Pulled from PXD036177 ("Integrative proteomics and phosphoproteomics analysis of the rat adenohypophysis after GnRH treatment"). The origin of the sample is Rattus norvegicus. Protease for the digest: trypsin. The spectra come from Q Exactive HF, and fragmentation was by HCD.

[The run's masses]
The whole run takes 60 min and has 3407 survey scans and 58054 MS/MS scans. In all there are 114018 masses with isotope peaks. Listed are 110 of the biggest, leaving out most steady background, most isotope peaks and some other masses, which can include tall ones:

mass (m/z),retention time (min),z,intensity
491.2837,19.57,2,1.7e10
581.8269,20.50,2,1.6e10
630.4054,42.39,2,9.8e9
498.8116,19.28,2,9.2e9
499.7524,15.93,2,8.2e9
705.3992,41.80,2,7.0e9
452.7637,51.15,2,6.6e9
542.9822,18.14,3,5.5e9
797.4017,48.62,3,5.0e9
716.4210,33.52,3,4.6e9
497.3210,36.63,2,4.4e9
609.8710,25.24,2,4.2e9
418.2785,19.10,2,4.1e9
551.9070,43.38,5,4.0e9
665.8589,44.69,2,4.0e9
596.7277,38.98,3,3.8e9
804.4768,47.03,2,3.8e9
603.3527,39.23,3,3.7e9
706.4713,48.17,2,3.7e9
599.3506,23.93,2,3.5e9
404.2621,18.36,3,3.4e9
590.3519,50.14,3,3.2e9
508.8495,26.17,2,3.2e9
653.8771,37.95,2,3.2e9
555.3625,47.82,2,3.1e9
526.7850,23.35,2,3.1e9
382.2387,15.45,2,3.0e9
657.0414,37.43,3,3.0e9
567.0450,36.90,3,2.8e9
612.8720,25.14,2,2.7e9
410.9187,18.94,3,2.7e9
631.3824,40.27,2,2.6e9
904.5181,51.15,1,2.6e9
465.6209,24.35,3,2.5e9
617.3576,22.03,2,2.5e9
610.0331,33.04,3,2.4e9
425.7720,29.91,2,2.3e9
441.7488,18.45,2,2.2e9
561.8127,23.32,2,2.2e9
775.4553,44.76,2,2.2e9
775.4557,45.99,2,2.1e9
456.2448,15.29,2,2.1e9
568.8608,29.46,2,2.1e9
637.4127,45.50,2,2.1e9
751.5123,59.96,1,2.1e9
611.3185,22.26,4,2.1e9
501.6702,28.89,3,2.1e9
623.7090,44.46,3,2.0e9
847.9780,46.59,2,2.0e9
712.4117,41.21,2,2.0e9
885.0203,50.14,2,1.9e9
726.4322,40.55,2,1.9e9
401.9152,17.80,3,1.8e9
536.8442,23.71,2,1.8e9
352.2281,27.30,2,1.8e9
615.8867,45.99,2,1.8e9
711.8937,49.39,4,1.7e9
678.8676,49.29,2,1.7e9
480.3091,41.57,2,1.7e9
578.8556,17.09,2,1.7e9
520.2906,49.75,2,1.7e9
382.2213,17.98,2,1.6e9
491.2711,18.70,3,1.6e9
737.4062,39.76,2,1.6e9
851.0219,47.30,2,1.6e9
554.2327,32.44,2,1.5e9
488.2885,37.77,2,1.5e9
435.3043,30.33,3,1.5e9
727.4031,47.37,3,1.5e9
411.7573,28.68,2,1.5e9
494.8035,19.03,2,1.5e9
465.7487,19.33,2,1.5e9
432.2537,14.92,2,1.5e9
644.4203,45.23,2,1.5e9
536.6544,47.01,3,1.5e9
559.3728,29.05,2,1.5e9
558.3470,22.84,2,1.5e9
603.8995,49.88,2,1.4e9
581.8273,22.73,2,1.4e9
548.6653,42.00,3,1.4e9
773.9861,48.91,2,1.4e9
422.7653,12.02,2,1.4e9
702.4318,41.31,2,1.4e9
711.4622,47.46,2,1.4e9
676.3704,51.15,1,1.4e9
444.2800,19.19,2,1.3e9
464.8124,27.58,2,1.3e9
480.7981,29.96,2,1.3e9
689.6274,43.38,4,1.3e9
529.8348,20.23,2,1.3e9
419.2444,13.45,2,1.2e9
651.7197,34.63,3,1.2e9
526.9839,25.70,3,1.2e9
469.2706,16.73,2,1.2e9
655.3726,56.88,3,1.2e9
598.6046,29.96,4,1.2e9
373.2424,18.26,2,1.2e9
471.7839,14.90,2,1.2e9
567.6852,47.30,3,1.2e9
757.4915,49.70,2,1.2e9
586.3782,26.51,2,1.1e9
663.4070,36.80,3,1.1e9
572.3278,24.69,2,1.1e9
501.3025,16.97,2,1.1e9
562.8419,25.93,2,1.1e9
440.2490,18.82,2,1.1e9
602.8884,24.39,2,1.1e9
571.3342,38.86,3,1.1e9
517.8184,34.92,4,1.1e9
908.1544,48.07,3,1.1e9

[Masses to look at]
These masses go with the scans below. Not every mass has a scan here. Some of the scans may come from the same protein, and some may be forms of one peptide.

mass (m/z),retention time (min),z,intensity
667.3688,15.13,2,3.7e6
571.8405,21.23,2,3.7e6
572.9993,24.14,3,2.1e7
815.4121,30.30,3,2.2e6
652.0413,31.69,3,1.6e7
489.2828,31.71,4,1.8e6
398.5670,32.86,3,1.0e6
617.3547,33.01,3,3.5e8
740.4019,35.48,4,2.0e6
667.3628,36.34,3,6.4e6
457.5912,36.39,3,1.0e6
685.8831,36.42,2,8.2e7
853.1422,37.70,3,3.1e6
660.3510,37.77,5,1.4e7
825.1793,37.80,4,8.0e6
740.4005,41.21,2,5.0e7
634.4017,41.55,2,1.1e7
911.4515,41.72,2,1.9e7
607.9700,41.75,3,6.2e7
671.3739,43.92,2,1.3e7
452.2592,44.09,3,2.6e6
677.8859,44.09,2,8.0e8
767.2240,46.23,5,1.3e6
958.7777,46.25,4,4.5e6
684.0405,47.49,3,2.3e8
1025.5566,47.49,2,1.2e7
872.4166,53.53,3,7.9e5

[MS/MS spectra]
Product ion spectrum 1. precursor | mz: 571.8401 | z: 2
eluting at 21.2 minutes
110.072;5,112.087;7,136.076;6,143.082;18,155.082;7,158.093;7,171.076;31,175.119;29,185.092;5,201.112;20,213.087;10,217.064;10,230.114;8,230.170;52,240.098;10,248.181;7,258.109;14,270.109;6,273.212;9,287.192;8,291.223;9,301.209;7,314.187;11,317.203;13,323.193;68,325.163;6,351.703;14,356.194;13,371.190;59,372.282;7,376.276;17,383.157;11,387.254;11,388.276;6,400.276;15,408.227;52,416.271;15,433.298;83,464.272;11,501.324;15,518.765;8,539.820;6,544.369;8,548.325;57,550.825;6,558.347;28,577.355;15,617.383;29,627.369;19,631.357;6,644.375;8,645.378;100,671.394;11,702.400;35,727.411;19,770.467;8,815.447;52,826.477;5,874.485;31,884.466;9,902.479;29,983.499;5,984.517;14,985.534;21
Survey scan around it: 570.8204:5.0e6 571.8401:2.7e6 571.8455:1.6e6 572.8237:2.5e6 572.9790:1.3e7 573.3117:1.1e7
What each peak is: 175.12 (y1), 727.41 (y7), 826.48 (y8), 317.20 (b1), 416.27 (b2), 671.39 (b5), 770.47 (b6), 158.09 (y1-NH3), 356.19 (y3-NH3), 388.28 (a2), 112.09 (imm R-NH3), 230.17 (intact tag)
Peptide candidates:
#1 [TMT6plex]-SVPASVPTR (confidence 90%)

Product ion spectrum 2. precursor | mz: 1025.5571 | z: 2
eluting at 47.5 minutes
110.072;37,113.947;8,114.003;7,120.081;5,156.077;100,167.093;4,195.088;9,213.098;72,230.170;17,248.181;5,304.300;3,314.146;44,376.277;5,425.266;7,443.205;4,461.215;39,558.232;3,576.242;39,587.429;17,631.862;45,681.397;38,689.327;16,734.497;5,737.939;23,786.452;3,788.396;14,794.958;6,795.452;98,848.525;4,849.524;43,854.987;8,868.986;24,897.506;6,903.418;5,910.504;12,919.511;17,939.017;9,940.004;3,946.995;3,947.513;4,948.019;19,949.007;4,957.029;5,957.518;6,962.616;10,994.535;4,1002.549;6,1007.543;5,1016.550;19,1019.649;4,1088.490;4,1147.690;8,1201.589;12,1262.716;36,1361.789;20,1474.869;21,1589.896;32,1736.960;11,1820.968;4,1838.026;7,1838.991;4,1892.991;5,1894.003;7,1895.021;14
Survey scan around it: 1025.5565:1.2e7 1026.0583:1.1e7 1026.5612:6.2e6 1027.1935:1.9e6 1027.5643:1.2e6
What each peak is: 156.08 (y1), 213.10 (y2), 314.15 (y3), 461.22 (y4), 576.24 (y5), 689.33 (y6), 788.40 (y7), 903.42 (y8), 1201.59 (y11), 587.43 (b1), 734.50 (b2), 849.52 (b3), 962.62 (b4), 1147.69 (b6), 1262.72 (b7), 631.86 (b7²⁺), 1361.79 (b8), 681.40 (b8²⁺), 1474.87 (b9), 737.94 (b9²⁺), 1589.90 (b10), 795.45 (b10²⁺), 1736.96 (b11), 868.99 (b11²⁺), 1838.03 (b12), 919.51 (b12²⁺), 1895.02 (b13), 948.02 (b13²⁺), 195.09 (y2-H2O), 443.21 (y4-H2O), 558.23 (y5-H2O), 786.45 (b10-H2O²⁺), 910.50 (b12-H2O²⁺), 939.02 (b13-H2O²⁺), 1016.55 (prec-H2O²⁺), 110.07 (imm H), 120.08 (imm F), 230.17 (intact tag)
Peptide candidates:
#1 [TMT6plex]-K[TMT6plex]FDLGQDVIDFTGH (confidence 99%)

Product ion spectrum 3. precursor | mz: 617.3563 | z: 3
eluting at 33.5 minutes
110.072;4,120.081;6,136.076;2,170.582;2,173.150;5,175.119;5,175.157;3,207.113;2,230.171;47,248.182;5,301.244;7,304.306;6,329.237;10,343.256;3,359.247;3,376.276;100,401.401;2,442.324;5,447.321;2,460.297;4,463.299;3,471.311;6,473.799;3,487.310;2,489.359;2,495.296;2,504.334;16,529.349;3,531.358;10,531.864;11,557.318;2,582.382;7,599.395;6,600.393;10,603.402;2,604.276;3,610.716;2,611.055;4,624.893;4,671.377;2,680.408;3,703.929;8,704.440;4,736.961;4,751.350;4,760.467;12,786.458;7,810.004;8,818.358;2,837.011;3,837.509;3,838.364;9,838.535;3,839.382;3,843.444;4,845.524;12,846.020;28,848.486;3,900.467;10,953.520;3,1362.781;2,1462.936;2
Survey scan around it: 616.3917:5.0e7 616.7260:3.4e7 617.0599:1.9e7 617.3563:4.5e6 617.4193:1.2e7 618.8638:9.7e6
What each peak is: nothing assigned
Peptide candidates: unassigned

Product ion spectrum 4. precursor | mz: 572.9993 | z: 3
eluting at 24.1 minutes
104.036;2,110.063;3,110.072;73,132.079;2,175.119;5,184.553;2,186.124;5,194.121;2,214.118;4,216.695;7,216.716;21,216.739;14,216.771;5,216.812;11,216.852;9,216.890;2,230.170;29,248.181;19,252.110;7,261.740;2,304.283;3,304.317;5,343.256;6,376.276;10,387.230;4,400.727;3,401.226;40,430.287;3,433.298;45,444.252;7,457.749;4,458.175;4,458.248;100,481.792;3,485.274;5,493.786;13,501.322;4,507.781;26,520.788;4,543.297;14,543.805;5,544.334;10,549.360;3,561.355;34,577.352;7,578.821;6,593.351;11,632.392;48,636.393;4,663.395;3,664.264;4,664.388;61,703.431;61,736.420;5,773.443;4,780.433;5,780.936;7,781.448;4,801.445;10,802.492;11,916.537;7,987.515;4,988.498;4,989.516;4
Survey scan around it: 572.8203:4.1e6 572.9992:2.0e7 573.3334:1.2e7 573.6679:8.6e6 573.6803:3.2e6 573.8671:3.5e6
What each peak is: 376.28 (y1), 433.30 (y2), 561.36 (y3), 632.39 (y4), 703.43 (y5), 802.49 (y6), 916.54 (y7), 343.26 (b1), 430.29 (b2), 593.35 (b3), 664.39 (b4), 801.45 (b5), 401.23 (b5²⁺), 458.25 (b6²⁺), 507.78 (b7²⁺), 543.30 (b8²⁺), 578.82 (b9²⁺), 544.33 (y3-NH3), 636.39 (a4), 186.12 (int. NV-CO), 214.12 (int. NV), 252.11 (int. HN), 110.07 (imm H), 230.17 (intact tag)
Peptide candidates:
#1 [TMT6plex]-ISYAHNVAAQGK[TMT6plex] (confidence 99%)

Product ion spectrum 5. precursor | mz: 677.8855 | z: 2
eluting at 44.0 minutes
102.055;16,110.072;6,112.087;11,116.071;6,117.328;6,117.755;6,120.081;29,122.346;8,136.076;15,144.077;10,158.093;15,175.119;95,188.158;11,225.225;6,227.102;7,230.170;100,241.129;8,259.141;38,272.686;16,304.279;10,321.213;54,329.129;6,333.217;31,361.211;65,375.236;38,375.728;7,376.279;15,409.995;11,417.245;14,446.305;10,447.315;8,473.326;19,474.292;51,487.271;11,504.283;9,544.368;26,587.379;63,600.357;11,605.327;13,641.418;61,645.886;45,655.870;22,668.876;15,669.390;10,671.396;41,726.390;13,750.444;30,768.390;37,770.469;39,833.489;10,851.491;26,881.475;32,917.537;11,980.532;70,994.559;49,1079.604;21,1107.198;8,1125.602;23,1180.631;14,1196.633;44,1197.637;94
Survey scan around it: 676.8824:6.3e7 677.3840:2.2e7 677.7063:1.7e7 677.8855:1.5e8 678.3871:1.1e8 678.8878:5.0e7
What each peak is: 175.12 (y1), 375.24 (y3), 504.28 (y4), 605.33 (y5), 768.39 (y6), 881.48 (y7), 994.56 (y8), 361.21 (b1), 474.29 (b2), 587.38 (b3), 750.44 (b4), 851.49 (b5), 980.53 (b6), 1079.60 (b7), 158.09 (y1-NH3), 259.14 (y2-NH3), 833.49 (b5-H2O), 333.22 (a1), 446.31 (a2), 668.88 (prec-H2O²⁺), 102.06 (imm E), 112.09 (imm R-NH3), 136.08 (imm Y), 230.17 (intact tag)
Peptide candidates:
#1 [TMT6plex]-MLLYTEVTR (confidence 99%)

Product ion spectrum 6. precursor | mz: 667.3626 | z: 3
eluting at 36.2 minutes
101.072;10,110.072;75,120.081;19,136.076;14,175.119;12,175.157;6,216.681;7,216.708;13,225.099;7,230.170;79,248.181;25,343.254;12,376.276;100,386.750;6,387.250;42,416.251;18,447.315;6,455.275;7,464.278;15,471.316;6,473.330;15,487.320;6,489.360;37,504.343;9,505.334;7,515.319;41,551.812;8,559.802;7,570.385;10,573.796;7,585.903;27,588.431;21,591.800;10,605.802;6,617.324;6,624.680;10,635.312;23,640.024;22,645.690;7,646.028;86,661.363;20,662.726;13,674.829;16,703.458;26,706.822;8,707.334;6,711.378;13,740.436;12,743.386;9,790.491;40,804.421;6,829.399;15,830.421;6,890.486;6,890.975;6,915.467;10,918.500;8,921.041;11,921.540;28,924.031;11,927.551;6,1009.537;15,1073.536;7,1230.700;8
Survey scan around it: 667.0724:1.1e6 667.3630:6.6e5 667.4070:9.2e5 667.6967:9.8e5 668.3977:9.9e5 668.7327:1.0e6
What each peak is: 376.28 (y1), 489.36 (y2), 588.43 (y3), 703.46 (y4), 790.49 (y5), 927.55 (y6), 464.28 (y6²⁺), 743.39 (y11²⁺), 416.25 (b1), 515.32 (b2), 740.44 (b4), 1073.54 (b7), 605.80 (b8²⁺), 706.82 (b10²⁺), 455.28 (y6-H2O²⁺), 1009.54 (b7-CH4SO), 487.32 (a2), 646.03 (prec-CH4SO³⁺), 661.36 (prec-H2O³⁺), 101.07 (imm Q), 110.07 (imm H), 230.17 (intact tag)
Peptide candidates:
#1 [TMT6plex]-WVPQM[Oxidation]ADHSDVLK[TMT6plex] (confidence 99%)

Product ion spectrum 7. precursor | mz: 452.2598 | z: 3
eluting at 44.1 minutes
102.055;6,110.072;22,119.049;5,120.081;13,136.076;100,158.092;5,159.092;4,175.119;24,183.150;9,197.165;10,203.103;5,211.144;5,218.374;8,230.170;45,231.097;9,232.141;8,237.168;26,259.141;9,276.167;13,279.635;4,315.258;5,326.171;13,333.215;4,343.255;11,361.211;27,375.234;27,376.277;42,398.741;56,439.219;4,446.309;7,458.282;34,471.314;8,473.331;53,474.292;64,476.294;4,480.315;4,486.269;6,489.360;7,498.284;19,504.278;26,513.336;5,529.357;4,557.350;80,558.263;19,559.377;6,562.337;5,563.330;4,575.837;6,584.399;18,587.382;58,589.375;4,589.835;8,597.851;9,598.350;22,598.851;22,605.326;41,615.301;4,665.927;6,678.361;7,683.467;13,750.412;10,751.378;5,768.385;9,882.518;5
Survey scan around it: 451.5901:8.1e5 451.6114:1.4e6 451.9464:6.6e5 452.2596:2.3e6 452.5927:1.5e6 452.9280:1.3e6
Same neutral mass as scan 5, in a different charge state and at about the same time. Shared peaks include scan 5's b1, b2, b3, y1, y3, y4, y5 and y6.
What each peak is: 175.12 (y1), 276.17 (y2), 375.23 (y3), 504.28 (y4), 605.33 (y5), 768.39 (y6), 361.21 (b1), 474.29 (b2), 587.38 (b3), 158.09 (y1-NH3), 259.14 (y2-NH3), 486.27 (y4-H2O), 333.22 (a1), 102.06 (imm E), 136.08 (imm Y), 230.17 (intact tag)
Peptide candidates:
#1 [TMT6plex]-MLLYTEVTR (confidence 99%)

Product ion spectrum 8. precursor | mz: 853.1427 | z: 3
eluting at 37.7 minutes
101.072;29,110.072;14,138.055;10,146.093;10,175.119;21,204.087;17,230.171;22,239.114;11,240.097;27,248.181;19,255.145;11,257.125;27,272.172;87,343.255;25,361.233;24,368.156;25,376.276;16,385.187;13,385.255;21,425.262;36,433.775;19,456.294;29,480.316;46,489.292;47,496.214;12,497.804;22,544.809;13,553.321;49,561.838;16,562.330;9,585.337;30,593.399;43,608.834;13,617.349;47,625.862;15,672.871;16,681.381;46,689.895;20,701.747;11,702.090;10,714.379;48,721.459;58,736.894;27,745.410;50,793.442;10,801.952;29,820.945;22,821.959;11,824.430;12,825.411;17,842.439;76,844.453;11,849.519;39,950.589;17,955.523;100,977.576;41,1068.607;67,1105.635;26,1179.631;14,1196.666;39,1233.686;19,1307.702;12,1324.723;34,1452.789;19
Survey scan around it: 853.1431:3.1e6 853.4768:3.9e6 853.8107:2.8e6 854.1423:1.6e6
What each peak is: 175.12 (y1), 272.17 (y2), 385.26 (y3), 456.29 (y4), 585.34 (y5), 714.38 (y6), 842.44 (y7), 955.52 (y8), 1068.61 (y9), 1196.67 (y10), 1324.72 (y11), 1452.79 (y12), 343.26 (b1), 480.32 (b2), 593.40 (b3), 721.46 (b4), 361.23 (b4²⁺), 849.52 (b5), 425.26 (b5²⁺), 977.58 (b6), 489.29 (b6²⁺), 1105.64 (b7), 553.32 (b7²⁺), 1233.69 (b8), 617.35 (b8²⁺), 681.38 (b9²⁺), 745.41 (b10²⁺), 801.95 (b11²⁺), 255.15 (y2-NH3), 824.43 (y7-H2O), 825.41 (y7-NH3), 1179.63 (y10-NH3), 1307.70 (y11-NH3), 544.81 (b7-NH3²⁺), 608.83 (b8-NH3²⁺), 672.87 (b9-NH3²⁺), 736.89 (b10-NH3²⁺), 793.44 (b11-NH3²⁺), 257.13 (int. QQ), 385.19 (int. QQQ), 101.07 (imm Q), 110.07 (imm H), 230.17 (intact tag)
Peptide candidates:
#1 [TMT6plex]-IHLQQQQQQQLLQEEALPR (confidence 99%)

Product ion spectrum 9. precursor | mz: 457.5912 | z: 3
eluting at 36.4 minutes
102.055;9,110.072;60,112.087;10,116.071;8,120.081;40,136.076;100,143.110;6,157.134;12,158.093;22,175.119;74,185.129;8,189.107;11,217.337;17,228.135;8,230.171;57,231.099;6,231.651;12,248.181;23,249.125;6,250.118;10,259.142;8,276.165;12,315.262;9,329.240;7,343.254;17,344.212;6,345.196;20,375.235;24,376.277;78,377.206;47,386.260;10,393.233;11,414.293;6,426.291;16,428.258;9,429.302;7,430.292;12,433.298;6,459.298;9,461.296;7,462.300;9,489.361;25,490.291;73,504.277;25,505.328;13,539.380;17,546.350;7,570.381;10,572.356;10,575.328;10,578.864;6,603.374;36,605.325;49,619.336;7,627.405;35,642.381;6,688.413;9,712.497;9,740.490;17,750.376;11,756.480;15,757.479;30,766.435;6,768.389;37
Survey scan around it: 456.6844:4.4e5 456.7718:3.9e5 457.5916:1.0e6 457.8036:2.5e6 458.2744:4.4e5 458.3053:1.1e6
Relative to scan 7, the neutral mass is about 15.99 Da heavier. Shared peaks include that scan's y1, y2, y3, y4, y5 and y6. Moved by the same mass: scan 7's b1 to 377.21, b2 to 490.29, b3 to 603.37.
What each peak is: 175.12 (y1), 276.17 (y2), 375.24 (y3), 504.28 (y4), 605.33 (y5), 768.39 (y6), 377.21 (b1), 490.29 (b2), 603.37 (b3), 766.44 (b4), 158.09 (y1-NH3), 259.14 (y2-NH3), 750.38 (y6-H2O), 426.29 (b2-CH4SO), 462.30 (a2), 231.10 (int. TE), 102.06 (imm E), 112.09 (imm R-NH3), 136.08 (imm Y), 230.17 (intact tag)
Peptide candidates:
#1 [TMT6plex]-M[Oxidation]LLYTEVTR (confidence 99%)

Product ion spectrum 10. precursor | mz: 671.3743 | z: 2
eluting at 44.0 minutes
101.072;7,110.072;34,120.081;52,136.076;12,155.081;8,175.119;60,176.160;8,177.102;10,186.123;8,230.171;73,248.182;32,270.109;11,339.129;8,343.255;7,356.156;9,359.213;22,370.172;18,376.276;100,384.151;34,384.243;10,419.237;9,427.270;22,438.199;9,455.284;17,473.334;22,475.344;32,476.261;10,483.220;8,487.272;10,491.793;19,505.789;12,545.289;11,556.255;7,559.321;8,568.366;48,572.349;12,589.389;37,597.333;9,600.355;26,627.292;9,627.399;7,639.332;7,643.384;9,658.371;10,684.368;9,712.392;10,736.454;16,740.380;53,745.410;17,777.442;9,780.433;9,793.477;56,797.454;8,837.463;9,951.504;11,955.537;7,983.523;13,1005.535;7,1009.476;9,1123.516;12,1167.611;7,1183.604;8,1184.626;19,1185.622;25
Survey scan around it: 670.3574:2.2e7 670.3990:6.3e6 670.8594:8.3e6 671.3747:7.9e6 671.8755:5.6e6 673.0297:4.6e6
What each peak is: 175.12 (y1), 597.33 (y5), 684.37 (y6), 797.45 (y7), 983.52 (y8), 359.21 (b1), 545.29 (b2), 658.37 (b3), 745.41 (b4), 955.54 (b6), 1167.61 (b8), 370.17 (y3-NH3), 780.43 (y7-NH3), 230.17 (intact tag)
Peptide candidates:
#1 [TMT6plex]-EWLSPLPDR (confidence 99%)

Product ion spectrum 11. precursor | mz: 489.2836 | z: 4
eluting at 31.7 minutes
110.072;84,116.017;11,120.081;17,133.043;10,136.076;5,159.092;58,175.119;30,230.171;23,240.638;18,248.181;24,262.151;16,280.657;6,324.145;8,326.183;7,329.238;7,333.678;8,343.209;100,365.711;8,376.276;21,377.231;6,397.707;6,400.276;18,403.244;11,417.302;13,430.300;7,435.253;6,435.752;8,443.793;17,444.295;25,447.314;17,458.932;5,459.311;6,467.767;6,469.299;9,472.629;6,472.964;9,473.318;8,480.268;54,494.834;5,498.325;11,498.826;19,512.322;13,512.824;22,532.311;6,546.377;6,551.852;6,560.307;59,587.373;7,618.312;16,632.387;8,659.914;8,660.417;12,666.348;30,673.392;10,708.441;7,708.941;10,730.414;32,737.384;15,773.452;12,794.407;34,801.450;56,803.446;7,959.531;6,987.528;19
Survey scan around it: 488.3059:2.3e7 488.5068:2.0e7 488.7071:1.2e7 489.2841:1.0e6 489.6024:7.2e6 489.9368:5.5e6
What each peak is: 376.28 (y1), 459.31 (y4²⁺), 494.83 (y5²⁺), 551.85 (y6²⁺), 618.31 (b3), 120.08 (imm F), 133.04 (imm C(cam)), 230.17 (intact tag)
Peptide candidates:
#1 [TMT6plex]-IC[Carbamidomethyl]DFSNASK[TMT6plex]PK[TMT6plex] (confidence 90%)
Looks chimeric with: [TMT6plex]-VAC[Carbamidomethyl]IGAWHPAR, 3+, precursor 489.60. Ions: 175.12 (y1), 343.21 (y3), 400.28 (b2), 480.27 (y4), 560.31 (b3), 666.35 (y5), 673.39 (b4), 730.41 (b5), 737.38 (y6), 794.41 (y7), 801.45 (b6), 987.53 (b7)

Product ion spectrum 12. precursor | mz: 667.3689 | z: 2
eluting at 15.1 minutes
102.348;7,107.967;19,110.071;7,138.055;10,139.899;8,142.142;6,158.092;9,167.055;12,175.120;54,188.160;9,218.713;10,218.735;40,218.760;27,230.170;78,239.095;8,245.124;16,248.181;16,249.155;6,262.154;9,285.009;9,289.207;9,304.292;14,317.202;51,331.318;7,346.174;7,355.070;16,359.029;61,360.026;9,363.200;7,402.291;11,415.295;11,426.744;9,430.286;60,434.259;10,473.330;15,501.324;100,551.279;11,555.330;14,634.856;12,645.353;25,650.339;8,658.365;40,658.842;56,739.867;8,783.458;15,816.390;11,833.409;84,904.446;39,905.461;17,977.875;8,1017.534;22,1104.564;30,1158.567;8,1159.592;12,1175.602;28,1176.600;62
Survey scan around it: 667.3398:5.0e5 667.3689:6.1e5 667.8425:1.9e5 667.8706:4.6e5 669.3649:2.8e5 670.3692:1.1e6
What each peak is: 175.12 (y1), 262.15 (y2), 363.20 (y3), 551.28 (y5), 833.41 (y8), 904.45 (y9), 1017.53 (y10), 317.20 (b1), 430.29 (b2), 501.32 (b3), 783.46 (b6), 158.09 (y1-NH3), 245.12 (y2-NH3), 346.17 (y3-NH3), 816.39 (y8-NH3), 289.21 (a1), 402.29 (a2), 473.33 (a3), 658.37 (prec-H2O²⁺), 230.17 (intact tag)
Peptide candidates:
#1 [TMT6plex]-SLAPGQSTTSR (confidence 99%)

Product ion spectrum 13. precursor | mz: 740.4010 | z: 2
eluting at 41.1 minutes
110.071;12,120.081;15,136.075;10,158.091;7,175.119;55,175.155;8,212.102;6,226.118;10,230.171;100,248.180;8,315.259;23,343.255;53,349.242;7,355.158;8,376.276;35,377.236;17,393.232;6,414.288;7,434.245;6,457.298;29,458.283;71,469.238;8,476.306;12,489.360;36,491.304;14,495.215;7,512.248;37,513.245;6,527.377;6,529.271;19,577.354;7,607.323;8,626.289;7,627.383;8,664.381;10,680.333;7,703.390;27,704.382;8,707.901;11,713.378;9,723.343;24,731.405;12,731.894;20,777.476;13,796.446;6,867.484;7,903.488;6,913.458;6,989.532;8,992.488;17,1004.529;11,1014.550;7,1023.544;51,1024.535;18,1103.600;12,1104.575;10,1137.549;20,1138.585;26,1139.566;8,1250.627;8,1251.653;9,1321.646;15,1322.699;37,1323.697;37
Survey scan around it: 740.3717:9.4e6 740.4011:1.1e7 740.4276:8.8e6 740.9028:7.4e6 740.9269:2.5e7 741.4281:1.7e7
What each peak is: 175.12 (y1), 512.25 (y9²⁺), 1137.55 (y10), 343.26 (b1), 457.30 (b2), 796.45 (b5), 867.48 (b6), 1014.55 (b7), 158.09 (y1-NH3), 315.26 (a1), 731.41 (prec-H2O²⁺), 731.89 (prec-NH3²⁺), 120.08 (imm F), 230.17 (intact tag)
Peptide candidates:
#1 [TMT6plex]-LNPQNAFFSGR (confidence 99%)

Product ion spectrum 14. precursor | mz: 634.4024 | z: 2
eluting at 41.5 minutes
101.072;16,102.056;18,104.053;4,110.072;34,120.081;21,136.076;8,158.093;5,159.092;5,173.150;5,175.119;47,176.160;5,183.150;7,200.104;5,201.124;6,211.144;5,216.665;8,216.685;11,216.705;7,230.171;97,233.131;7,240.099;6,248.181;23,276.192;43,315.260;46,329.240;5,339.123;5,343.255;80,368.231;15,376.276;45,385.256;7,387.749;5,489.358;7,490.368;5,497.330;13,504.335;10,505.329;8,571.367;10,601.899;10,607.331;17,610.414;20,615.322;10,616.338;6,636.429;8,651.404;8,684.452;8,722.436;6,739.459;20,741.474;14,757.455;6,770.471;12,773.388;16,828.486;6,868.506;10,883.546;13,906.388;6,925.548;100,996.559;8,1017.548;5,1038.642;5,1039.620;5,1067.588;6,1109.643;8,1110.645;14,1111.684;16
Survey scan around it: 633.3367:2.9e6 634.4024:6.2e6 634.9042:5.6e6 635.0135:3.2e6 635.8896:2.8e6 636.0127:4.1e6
What each peak is: 175.12 (y1), 385.26 (y3), 757.46 (y7), 925.55 (y9), 343.26 (b1), 883.55 (b7), 158.09 (y1-NH3), 368.23 (y3-NH3), 651.40 (b5-H2O), 315.26 (a1), 230.17 (intact tag)
Peptide candidates:
#1 [TMT6plex]-LPASATLPIR (confidence 85%)

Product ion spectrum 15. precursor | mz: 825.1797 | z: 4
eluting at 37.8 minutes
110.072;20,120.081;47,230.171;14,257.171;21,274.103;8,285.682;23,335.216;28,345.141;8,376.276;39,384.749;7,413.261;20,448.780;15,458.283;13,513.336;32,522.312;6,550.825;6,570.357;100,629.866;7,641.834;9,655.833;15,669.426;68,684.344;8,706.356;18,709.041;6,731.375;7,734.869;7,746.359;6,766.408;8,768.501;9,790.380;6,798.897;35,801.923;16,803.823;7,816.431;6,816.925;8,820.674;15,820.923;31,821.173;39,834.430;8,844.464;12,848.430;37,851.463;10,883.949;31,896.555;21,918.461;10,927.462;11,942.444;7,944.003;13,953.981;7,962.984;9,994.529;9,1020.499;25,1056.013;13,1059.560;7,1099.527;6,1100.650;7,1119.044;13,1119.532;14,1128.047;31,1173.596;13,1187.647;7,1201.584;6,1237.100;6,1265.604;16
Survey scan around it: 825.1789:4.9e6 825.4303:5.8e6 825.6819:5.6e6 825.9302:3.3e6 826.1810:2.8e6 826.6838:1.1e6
What each peak is: 376.28 (y1), 513.34 (y2), 257.17 (y2²⁺), 570.36 (y3), 285.68 (y3²⁺), 669.43 (y4), 335.22 (y4²⁺), 768.50 (y5), 384.75 (y5²⁺), 413.26 (y6²⁺), 896.56 (y7), 448.78 (y7²⁺), 522.31 (y8²⁺), 1100.65 (y9), 550.83 (y9²⁺), 629.87 (y11²⁺), 766.41 (y14²⁺), 801.92 (y15²⁺), 851.46 (y16²⁺), 944.00 (y18²⁺), 994.53 (y19²⁺), 709.04 (y20³⁺), 918.46 (y26³⁺), 458.28 (b2), 731.38 (b5), 844.46 (b6), 1059.56 (b8), 1173.60 (b9), 655.83 (b10²⁺), 706.36 (b11²⁺), 734.87 (b12²⁺), 798.90 (b13²⁺), 848.43 (b14²⁺), 883.95 (b15²⁺), 927.46 (b16²⁺), 962.98 (b17²⁺), 1020.50 (b18²⁺), 1056.01 (b19²⁺), 1099.53 (b20²⁺), 1128.05 (b21²⁺), 1201.58 (b22²⁺), 1237.10 (b23²⁺), 1265.60 (b24²⁺), 790.38 (b13-NH3²⁺), 953.98 (b17-H2O²⁺), 1119.04 (b21-H2O²⁺), 1119.53 (b21-NH3²⁺), 820.67 (prec-H2O⁴⁺), 820.92 (prec-NH3⁴⁺), 274.10 (int. SEG), 345.14 (int. ASAD), 110.07 (imm H), 120.08 (imm F), 230.17 (intact tag), 821.17 (prec-NH3⁴⁺ M+1)
Peptide candidates:
#1 [TMT6plex]-IDSEGISQNHTGQVASADASGFAGVVGHK[TMT6plex] (confidence 99%)

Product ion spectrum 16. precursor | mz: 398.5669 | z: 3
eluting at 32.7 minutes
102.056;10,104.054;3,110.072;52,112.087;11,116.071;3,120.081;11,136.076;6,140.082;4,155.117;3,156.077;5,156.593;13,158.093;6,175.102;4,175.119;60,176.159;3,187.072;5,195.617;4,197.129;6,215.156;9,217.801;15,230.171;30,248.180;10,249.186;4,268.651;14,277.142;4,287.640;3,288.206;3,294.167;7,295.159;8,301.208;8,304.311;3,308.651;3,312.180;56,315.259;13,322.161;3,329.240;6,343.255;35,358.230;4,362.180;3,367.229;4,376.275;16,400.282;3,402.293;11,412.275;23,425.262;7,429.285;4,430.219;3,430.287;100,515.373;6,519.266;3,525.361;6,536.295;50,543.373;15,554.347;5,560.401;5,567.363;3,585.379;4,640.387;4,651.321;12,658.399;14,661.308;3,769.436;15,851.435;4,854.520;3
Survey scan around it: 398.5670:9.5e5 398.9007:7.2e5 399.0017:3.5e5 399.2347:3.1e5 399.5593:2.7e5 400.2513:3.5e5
What each peak is: 175.12 (y1), 312.18 (y2), 156.59 (y2²⁺), 425.26 (y3), 851.44 (y7), 343.26 (b1), 769.44 (b5), 158.09 (y1-NH3), 294.17 (y2-H2O), 315.26 (a1), 430.29 (a2), 110.07 (imm H), 112.09 (imm R-NH3), 230.17 (intact tag)
Peptide candidates:
#1 [TMT6plex]-IDPDVIHR (confidence 80%)

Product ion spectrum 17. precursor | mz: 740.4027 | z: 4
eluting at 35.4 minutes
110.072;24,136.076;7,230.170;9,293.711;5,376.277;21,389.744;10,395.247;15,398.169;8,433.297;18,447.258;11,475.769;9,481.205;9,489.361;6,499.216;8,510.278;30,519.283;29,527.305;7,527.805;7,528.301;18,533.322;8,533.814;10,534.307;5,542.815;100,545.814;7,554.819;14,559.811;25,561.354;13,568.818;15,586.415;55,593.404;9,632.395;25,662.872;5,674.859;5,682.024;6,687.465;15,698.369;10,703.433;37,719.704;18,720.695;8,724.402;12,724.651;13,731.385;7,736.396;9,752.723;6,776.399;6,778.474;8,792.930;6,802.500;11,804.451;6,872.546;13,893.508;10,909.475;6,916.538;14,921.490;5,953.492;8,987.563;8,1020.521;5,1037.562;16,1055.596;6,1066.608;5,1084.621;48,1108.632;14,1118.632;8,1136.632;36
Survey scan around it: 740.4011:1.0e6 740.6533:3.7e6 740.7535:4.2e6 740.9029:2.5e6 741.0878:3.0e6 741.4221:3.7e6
Relative to scan 4, the neutral mass is about 1241.61 Da heavier. Shared peaks include scan 4's y1, y2, y3, y4, y5, y6 and y7.
What each peak is: 376.28 (y1), 433.30 (y2), 561.35 (y3), 632.40 (y4), 703.43 (y5), 802.50 (y6), 916.54 (y7), 527.31 (y8²⁺), 395.25 (b3²⁺), 533.32 (b5²⁺), 662.87 (b7²⁺), 736.40 (b8²⁺), 792.93 (b9²⁺), 953.49 (b12²⁺), 719.70 (b14³⁺), 752.72 (b15³⁺), 776.40 (b16³⁺), 909.48 (b11-NH3²⁺), 724.40 (prec-CH4SO⁴⁺), 110.07 (imm H), 136.08 (imm Y), 230.17 (intact tag), 527.81 (y8²⁺ M+1), 724.65 (prec-CH4SO⁴⁺ M+1)
Peptide candidates:
#1 [TMT6plex]-K[TMT6plex]SDIYVC[Carbamidomethyl]M[Oxidation]ISYAHNVAAQGK[TMT6plex] (confidence 99%)

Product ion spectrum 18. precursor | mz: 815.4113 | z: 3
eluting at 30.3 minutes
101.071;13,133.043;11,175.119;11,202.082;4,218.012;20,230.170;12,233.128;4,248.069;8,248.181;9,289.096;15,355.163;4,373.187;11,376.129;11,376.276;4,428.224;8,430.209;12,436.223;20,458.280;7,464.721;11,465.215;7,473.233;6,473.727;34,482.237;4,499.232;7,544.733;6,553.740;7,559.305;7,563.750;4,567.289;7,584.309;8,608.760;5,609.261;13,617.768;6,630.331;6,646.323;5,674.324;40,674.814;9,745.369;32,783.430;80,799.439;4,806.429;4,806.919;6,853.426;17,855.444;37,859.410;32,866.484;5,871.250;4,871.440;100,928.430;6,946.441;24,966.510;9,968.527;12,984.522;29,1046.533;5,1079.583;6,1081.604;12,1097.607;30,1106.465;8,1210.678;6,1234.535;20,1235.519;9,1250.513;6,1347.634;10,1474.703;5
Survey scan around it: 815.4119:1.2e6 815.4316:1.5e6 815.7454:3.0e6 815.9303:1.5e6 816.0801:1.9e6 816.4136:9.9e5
What each peak is: 175.12 (y1), 630.33 (y5), 871.44 (y7), 436.22 (y7²⁺), 984.52 (y8), 1097.61 (y9), 1210.68 (y10), 559.31 (b3), 674.32 (b4), 745.37 (b5), 859.41 (b6), 946.44 (b7), 1106.47 (b8), 1234.54 (b9), 928.43 (b7-H2O), 202.08 (int. NS), 248.07 (int. SC[Carbamidomethyl]), 289.10 (int. C[Carbamidomethyl]Q), 376.13 (int. SC[Carbamidomethyl]Q), 101.07 (imm Q), 133.04 (imm C(cam)), 230.17 (intact tag)
Peptide candidates:
#1 [TMT6plex]-NTNDANSC[Carbamidomethyl]QIIIP[Oxidation]QNQVNR (confidence 70%)

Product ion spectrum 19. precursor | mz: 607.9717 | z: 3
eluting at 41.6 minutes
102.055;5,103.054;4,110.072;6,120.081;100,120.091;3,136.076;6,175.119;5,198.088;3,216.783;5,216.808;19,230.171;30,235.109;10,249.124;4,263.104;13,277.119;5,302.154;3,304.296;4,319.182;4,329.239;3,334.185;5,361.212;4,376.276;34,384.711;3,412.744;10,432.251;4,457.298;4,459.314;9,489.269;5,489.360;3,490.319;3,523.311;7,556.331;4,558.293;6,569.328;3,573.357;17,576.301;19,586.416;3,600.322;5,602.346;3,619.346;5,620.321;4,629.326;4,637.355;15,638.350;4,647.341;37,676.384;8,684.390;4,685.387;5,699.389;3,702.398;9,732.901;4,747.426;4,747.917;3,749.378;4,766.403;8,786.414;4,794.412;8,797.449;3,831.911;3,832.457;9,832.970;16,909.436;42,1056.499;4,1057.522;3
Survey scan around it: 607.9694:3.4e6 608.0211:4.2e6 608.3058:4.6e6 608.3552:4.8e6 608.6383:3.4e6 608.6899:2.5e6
What each peak is: 376.28 (y1), 523.31 (y2), 637.36 (y3), 319.18 (y3²⁺), 766.40 (y4), 361.21 (b1), 432.25 (b2), 489.27 (b3), 576.30 (b4), 647.34 (b5), 794.41 (b6), 909.44 (b7), 1056.50 (b8), 459.31 (y2-CH4SO), 573.36 (y3-CH4SO), 619.35 (y3-H2O), 620.32 (y3-NH3), 702.40 (y4-CH4SO), 749.38 (y4-NH3), 558.29 (b4-H2O), 629.33 (b5-H2O), 235.11 (int. FD-CO), 249.12 (int. FE-CO), 263.10 (int. FD), 277.12 (int. FE), 102.06 (imm E), 120.08 (imm F), 230.17 (intact tag)
Peptide candidates:
#1 [TMT6plex]-MAGSAFDFENM[Oxidation]K[TMT6plex] (confidence 99%)

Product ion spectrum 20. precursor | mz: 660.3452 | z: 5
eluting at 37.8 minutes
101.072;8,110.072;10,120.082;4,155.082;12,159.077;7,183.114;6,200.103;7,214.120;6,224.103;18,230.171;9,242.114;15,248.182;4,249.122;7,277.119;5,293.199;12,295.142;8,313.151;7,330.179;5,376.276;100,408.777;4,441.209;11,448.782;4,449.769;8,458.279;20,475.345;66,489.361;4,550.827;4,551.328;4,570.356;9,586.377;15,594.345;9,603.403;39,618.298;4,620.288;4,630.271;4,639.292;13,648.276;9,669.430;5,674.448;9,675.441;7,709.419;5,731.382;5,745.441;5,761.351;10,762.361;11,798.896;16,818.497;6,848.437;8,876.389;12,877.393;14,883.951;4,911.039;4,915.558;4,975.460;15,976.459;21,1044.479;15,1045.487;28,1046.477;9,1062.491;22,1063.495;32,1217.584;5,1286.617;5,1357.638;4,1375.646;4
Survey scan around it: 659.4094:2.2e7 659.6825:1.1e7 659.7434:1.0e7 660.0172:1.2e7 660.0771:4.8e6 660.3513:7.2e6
The same neutral mass as scan 15, in a different charge state and at about the same time. The peaks in common include scan 15's b13²⁺, b14²⁺, b15²⁺, y1, y3, y4, y7²⁺ and y9²⁺.
What each peak is: 376.28 (y1), 570.36 (y3), 669.43 (y4), 448.78 (y7²⁺), 550.83 (y9²⁺), 594.35 (y10²⁺), 458.28 (b2), 731.38 (b5), 798.90 (b13²⁺), 848.44 (b14²⁺), 883.95 (b15²⁺), 101.07 (imm Q), 110.07 (imm H), 120.08 (imm F), 230.17 (intact tag), 551.33 (y9²⁺ M+1)
Peptide candidates:
#1 [TMT6plex]-IDSEGISQNHTGQVASADASGFAGVVGHK[TMT6plex] (confidence 90%)

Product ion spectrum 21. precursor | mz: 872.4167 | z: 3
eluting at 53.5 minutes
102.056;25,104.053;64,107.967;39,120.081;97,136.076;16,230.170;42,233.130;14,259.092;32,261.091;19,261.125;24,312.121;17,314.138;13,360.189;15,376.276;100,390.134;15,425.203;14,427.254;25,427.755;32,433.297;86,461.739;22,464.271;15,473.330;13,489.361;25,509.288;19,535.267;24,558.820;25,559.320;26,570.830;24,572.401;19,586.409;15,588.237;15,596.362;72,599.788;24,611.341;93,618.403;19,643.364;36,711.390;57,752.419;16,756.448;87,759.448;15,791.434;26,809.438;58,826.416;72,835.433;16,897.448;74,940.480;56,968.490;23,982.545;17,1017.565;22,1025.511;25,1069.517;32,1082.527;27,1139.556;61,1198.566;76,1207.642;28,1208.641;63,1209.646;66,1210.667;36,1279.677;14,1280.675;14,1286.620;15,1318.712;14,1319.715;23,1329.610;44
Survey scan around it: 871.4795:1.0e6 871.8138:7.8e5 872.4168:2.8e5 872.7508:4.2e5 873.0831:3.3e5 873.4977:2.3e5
What each peak is: 376.28 (y1), 433.30 (y2), 596.36 (y3), 711.39 (y4), 826.42 (y5), 897.45 (y6), 968.49 (y7), 1025.51 (y8), 1082.53 (y9), 1139.56 (y10), 1286.62 (y11), 464.27 (b2), 611.34 (b3), 809.44 (b5), 940.48 (b6), 1069.52 (b7), 1198.57 (b8), 1329.61 (b9), 791.43 (b5-H2O), 259.09 (int. EE), 261.09 (int. ME), 390.13 (int. MEE), 588.24 (int. PTMEE), 102.06 (imm E), 104.05 (imm M), 120.08 (imm F), 136.08 (imm Y), 230.17 (intact tag)
Peptide candidates:
#1 [TMT6plex]-SFFPTMEEMFGGGAADDYGK[TMT6plex] (confidence 99%)
Looks chimeric with: [TMT6plex]-AAAAELPYVFAAPESFEELK[TMT6plex], 3+, precursor 871.15. Ions: 489.36 (y2), 618.40 (y3), 643.36 (b5), 756.45 (b6), 1207.64 (y8)

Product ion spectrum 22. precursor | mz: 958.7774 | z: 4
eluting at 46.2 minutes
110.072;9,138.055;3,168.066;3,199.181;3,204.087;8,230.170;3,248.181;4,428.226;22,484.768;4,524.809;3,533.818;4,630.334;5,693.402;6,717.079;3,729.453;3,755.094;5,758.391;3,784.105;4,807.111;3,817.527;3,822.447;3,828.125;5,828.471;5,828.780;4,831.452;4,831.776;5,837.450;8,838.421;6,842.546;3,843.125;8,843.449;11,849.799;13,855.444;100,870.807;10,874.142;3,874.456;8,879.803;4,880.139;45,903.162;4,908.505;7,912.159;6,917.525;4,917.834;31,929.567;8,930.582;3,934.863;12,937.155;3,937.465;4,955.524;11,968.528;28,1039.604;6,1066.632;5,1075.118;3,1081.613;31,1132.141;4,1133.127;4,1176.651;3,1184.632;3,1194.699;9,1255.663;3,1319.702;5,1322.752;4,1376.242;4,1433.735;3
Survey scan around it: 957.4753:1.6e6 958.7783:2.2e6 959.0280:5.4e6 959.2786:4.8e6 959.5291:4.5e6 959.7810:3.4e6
What each peak is: 630.33 (y5), 758.39 (y6), 855.44 (y7), 428.23 (y7²⁺), 968.53 (y8), 484.77 (y8²⁺), 1081.61 (y9), 1194.70 (y10), 1322.75 (y11), 729.45 (b4), 842.55 (b5), 929.57 (b6), 1066.63 (b7), 533.82 (b7²⁺), 1039.60 (b14²⁺), 693.40 (b14³⁺), 1075.12 (b15²⁺), 717.08 (b15³⁺), 1132.14 (b16²⁺), 755.09 (b16³⁺), 784.11 (b17³⁺), 1255.66 (b18²⁺), 837.45 (b18³⁺), 1319.70 (b19²⁺), 880.14 (b19³⁺), 1376.24 (b20²⁺), 917.83 (b20³⁺), 955.52 (b21³⁺), 838.42 (y7-NH3), 524.81 (b7-H2O²⁺), 110.07 (imm H), 230.17 (intact tag)
Peptide candidates:
#1 [TMT6plex]-IIC[Carbamidomethyl]ILSHPIK[TMT6plex]NTNDANSC[Carbamidomethyl]QIIIPQNQVNR (confidence 99%)

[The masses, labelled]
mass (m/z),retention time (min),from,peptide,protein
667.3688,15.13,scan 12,[TMT6plex]-SLAPGQSTTSR,Prr12
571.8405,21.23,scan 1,[TMT6plex]-SVPASVPTR,Prr12
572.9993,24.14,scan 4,[TMT6plex]-ISYAHNVAAQGK[TMT6plex],Gdi1
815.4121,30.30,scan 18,[TMT6plex]-NTNDANSC[Carbamidomethyl]QIIIP[Oxidation]QNQVNR (uncertain),"Gdi1 (or a close relative), if the peptide is right"
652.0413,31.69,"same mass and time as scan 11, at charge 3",[TMT6plex]-IC[Carbamidomethyl]DFSNASK[TMT6plex]PK[TMT6plex],Hsd17b4
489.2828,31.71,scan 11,[TMT6plex]-IC[Carbamidomethyl]DFSNASK[TMT6plex]PK[TMT6plex],Hsd17b4
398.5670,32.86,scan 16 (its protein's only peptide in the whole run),[TMT6plex]-IDPDVIHR (uncertain),"Hs3st4, if the peptide is right (rests on one peptide)"
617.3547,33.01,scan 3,not assigned,-
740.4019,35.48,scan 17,[TMT6plex]-K[TMT6plex]SDIYVC[Carbamidomethyl]M[Oxidation]ISYAHNVAAQGK[TMT6plex],Gdi1
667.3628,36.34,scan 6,[TMT6plex]-WVPQM[Oxidation]ADHSDVLK[TMT6plex],Hmgcl
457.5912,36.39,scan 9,[TMT6plex]-M[Oxidation]LLYTEVTR,Gdi1
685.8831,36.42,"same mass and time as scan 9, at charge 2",[TMT6plex]-M[Oxidation]LLYTEVTR,Gdi1
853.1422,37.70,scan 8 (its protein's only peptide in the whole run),[TMT6plex]-IHLQQQQQQQLLQEEALPR,Limd1 (rests on one peptide)
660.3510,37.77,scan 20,[TMT6plex]-IDSEGISQNHTGQVASADASGFAGVVGHK[TMT6plex],Hsd17b4
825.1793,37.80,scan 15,[TMT6plex]-IDSEGISQNHTGQVASADASGFAGVVGHK[TMT6plex],Hsd17b4
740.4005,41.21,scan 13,[TMT6plex]-LNPQNAFFSGR,Hsd17b4
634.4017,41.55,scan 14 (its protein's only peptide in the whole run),[TMT6plex]-LPASATLPIR,Fbxw17 (rests on one peptide)
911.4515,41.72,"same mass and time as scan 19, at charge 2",[TMT6plex]-MAGSAFDFENM[Oxidation]K[TMT6plex],Gdi1
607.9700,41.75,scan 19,[TMT6plex]-MAGSAFDFENM[Oxidation]K[TMT6plex],Gdi1
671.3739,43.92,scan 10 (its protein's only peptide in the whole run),[TMT6plex]-EWLSPLPDR,Iws1 (rests on one peptide)
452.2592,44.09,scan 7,[TMT6plex]-MLLYTEVTR,Gdi1
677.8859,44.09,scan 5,[TMT6plex]-MLLYTEVTR,Gdi1
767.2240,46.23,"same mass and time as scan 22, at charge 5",[TMT6plex]-IIC[Carbamidomethyl]ILSHPIK[TMT6plex]NTNDANSC[Carbamidomethyl]QIIIPQNQVNR,Gdi1
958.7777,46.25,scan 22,[TMT6plex]-IIC[Carbamidomethyl]ILSHPIK[TMT6plex]NTNDANSC[Carbamidomethyl]QIIIPQNQVNR,Gdi1
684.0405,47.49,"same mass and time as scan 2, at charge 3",[TMT6plex]-K[TMT6plex]FDLGQDVIDFTGH,Gdi1 (or a close relative)
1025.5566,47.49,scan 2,[TMT6plex]-K[TMT6plex]FDLGQDVIDFTGH,Gdi1 (or a close relative)
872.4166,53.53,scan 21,[TMT6plex]-SFFPTMEEMFGGGAADDYGK[TMT6plex],Prr12

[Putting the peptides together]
- Scans 1, 12 and 21: 3 peptides of Proline rich 12 (Prr12, A0A0G2K5M6). These scans cover residues 940-959, 1306-1314 and 1766-1776 of its 2032 residues.
- Scans 2, 4, 5, 7, 9, 17, 19 and 22: 6 peptides of Rab GDP dissociation inhibitor alpha (Gdi1, P50398). These scans cover residues 90-98, 174-187, 300-348 and 424-435 of its 447 residues. 1 of the peptides could also come from a close relative. Scan 18 may belong here too.
- Scans 11, 13, 15 and 20: 3 peptides of Peroxisomal multifunctional enzyme type 2 (Hsd17b4, P97852). These scans cover residues 276-286, 302-330 and 702-712 of its 735 residues.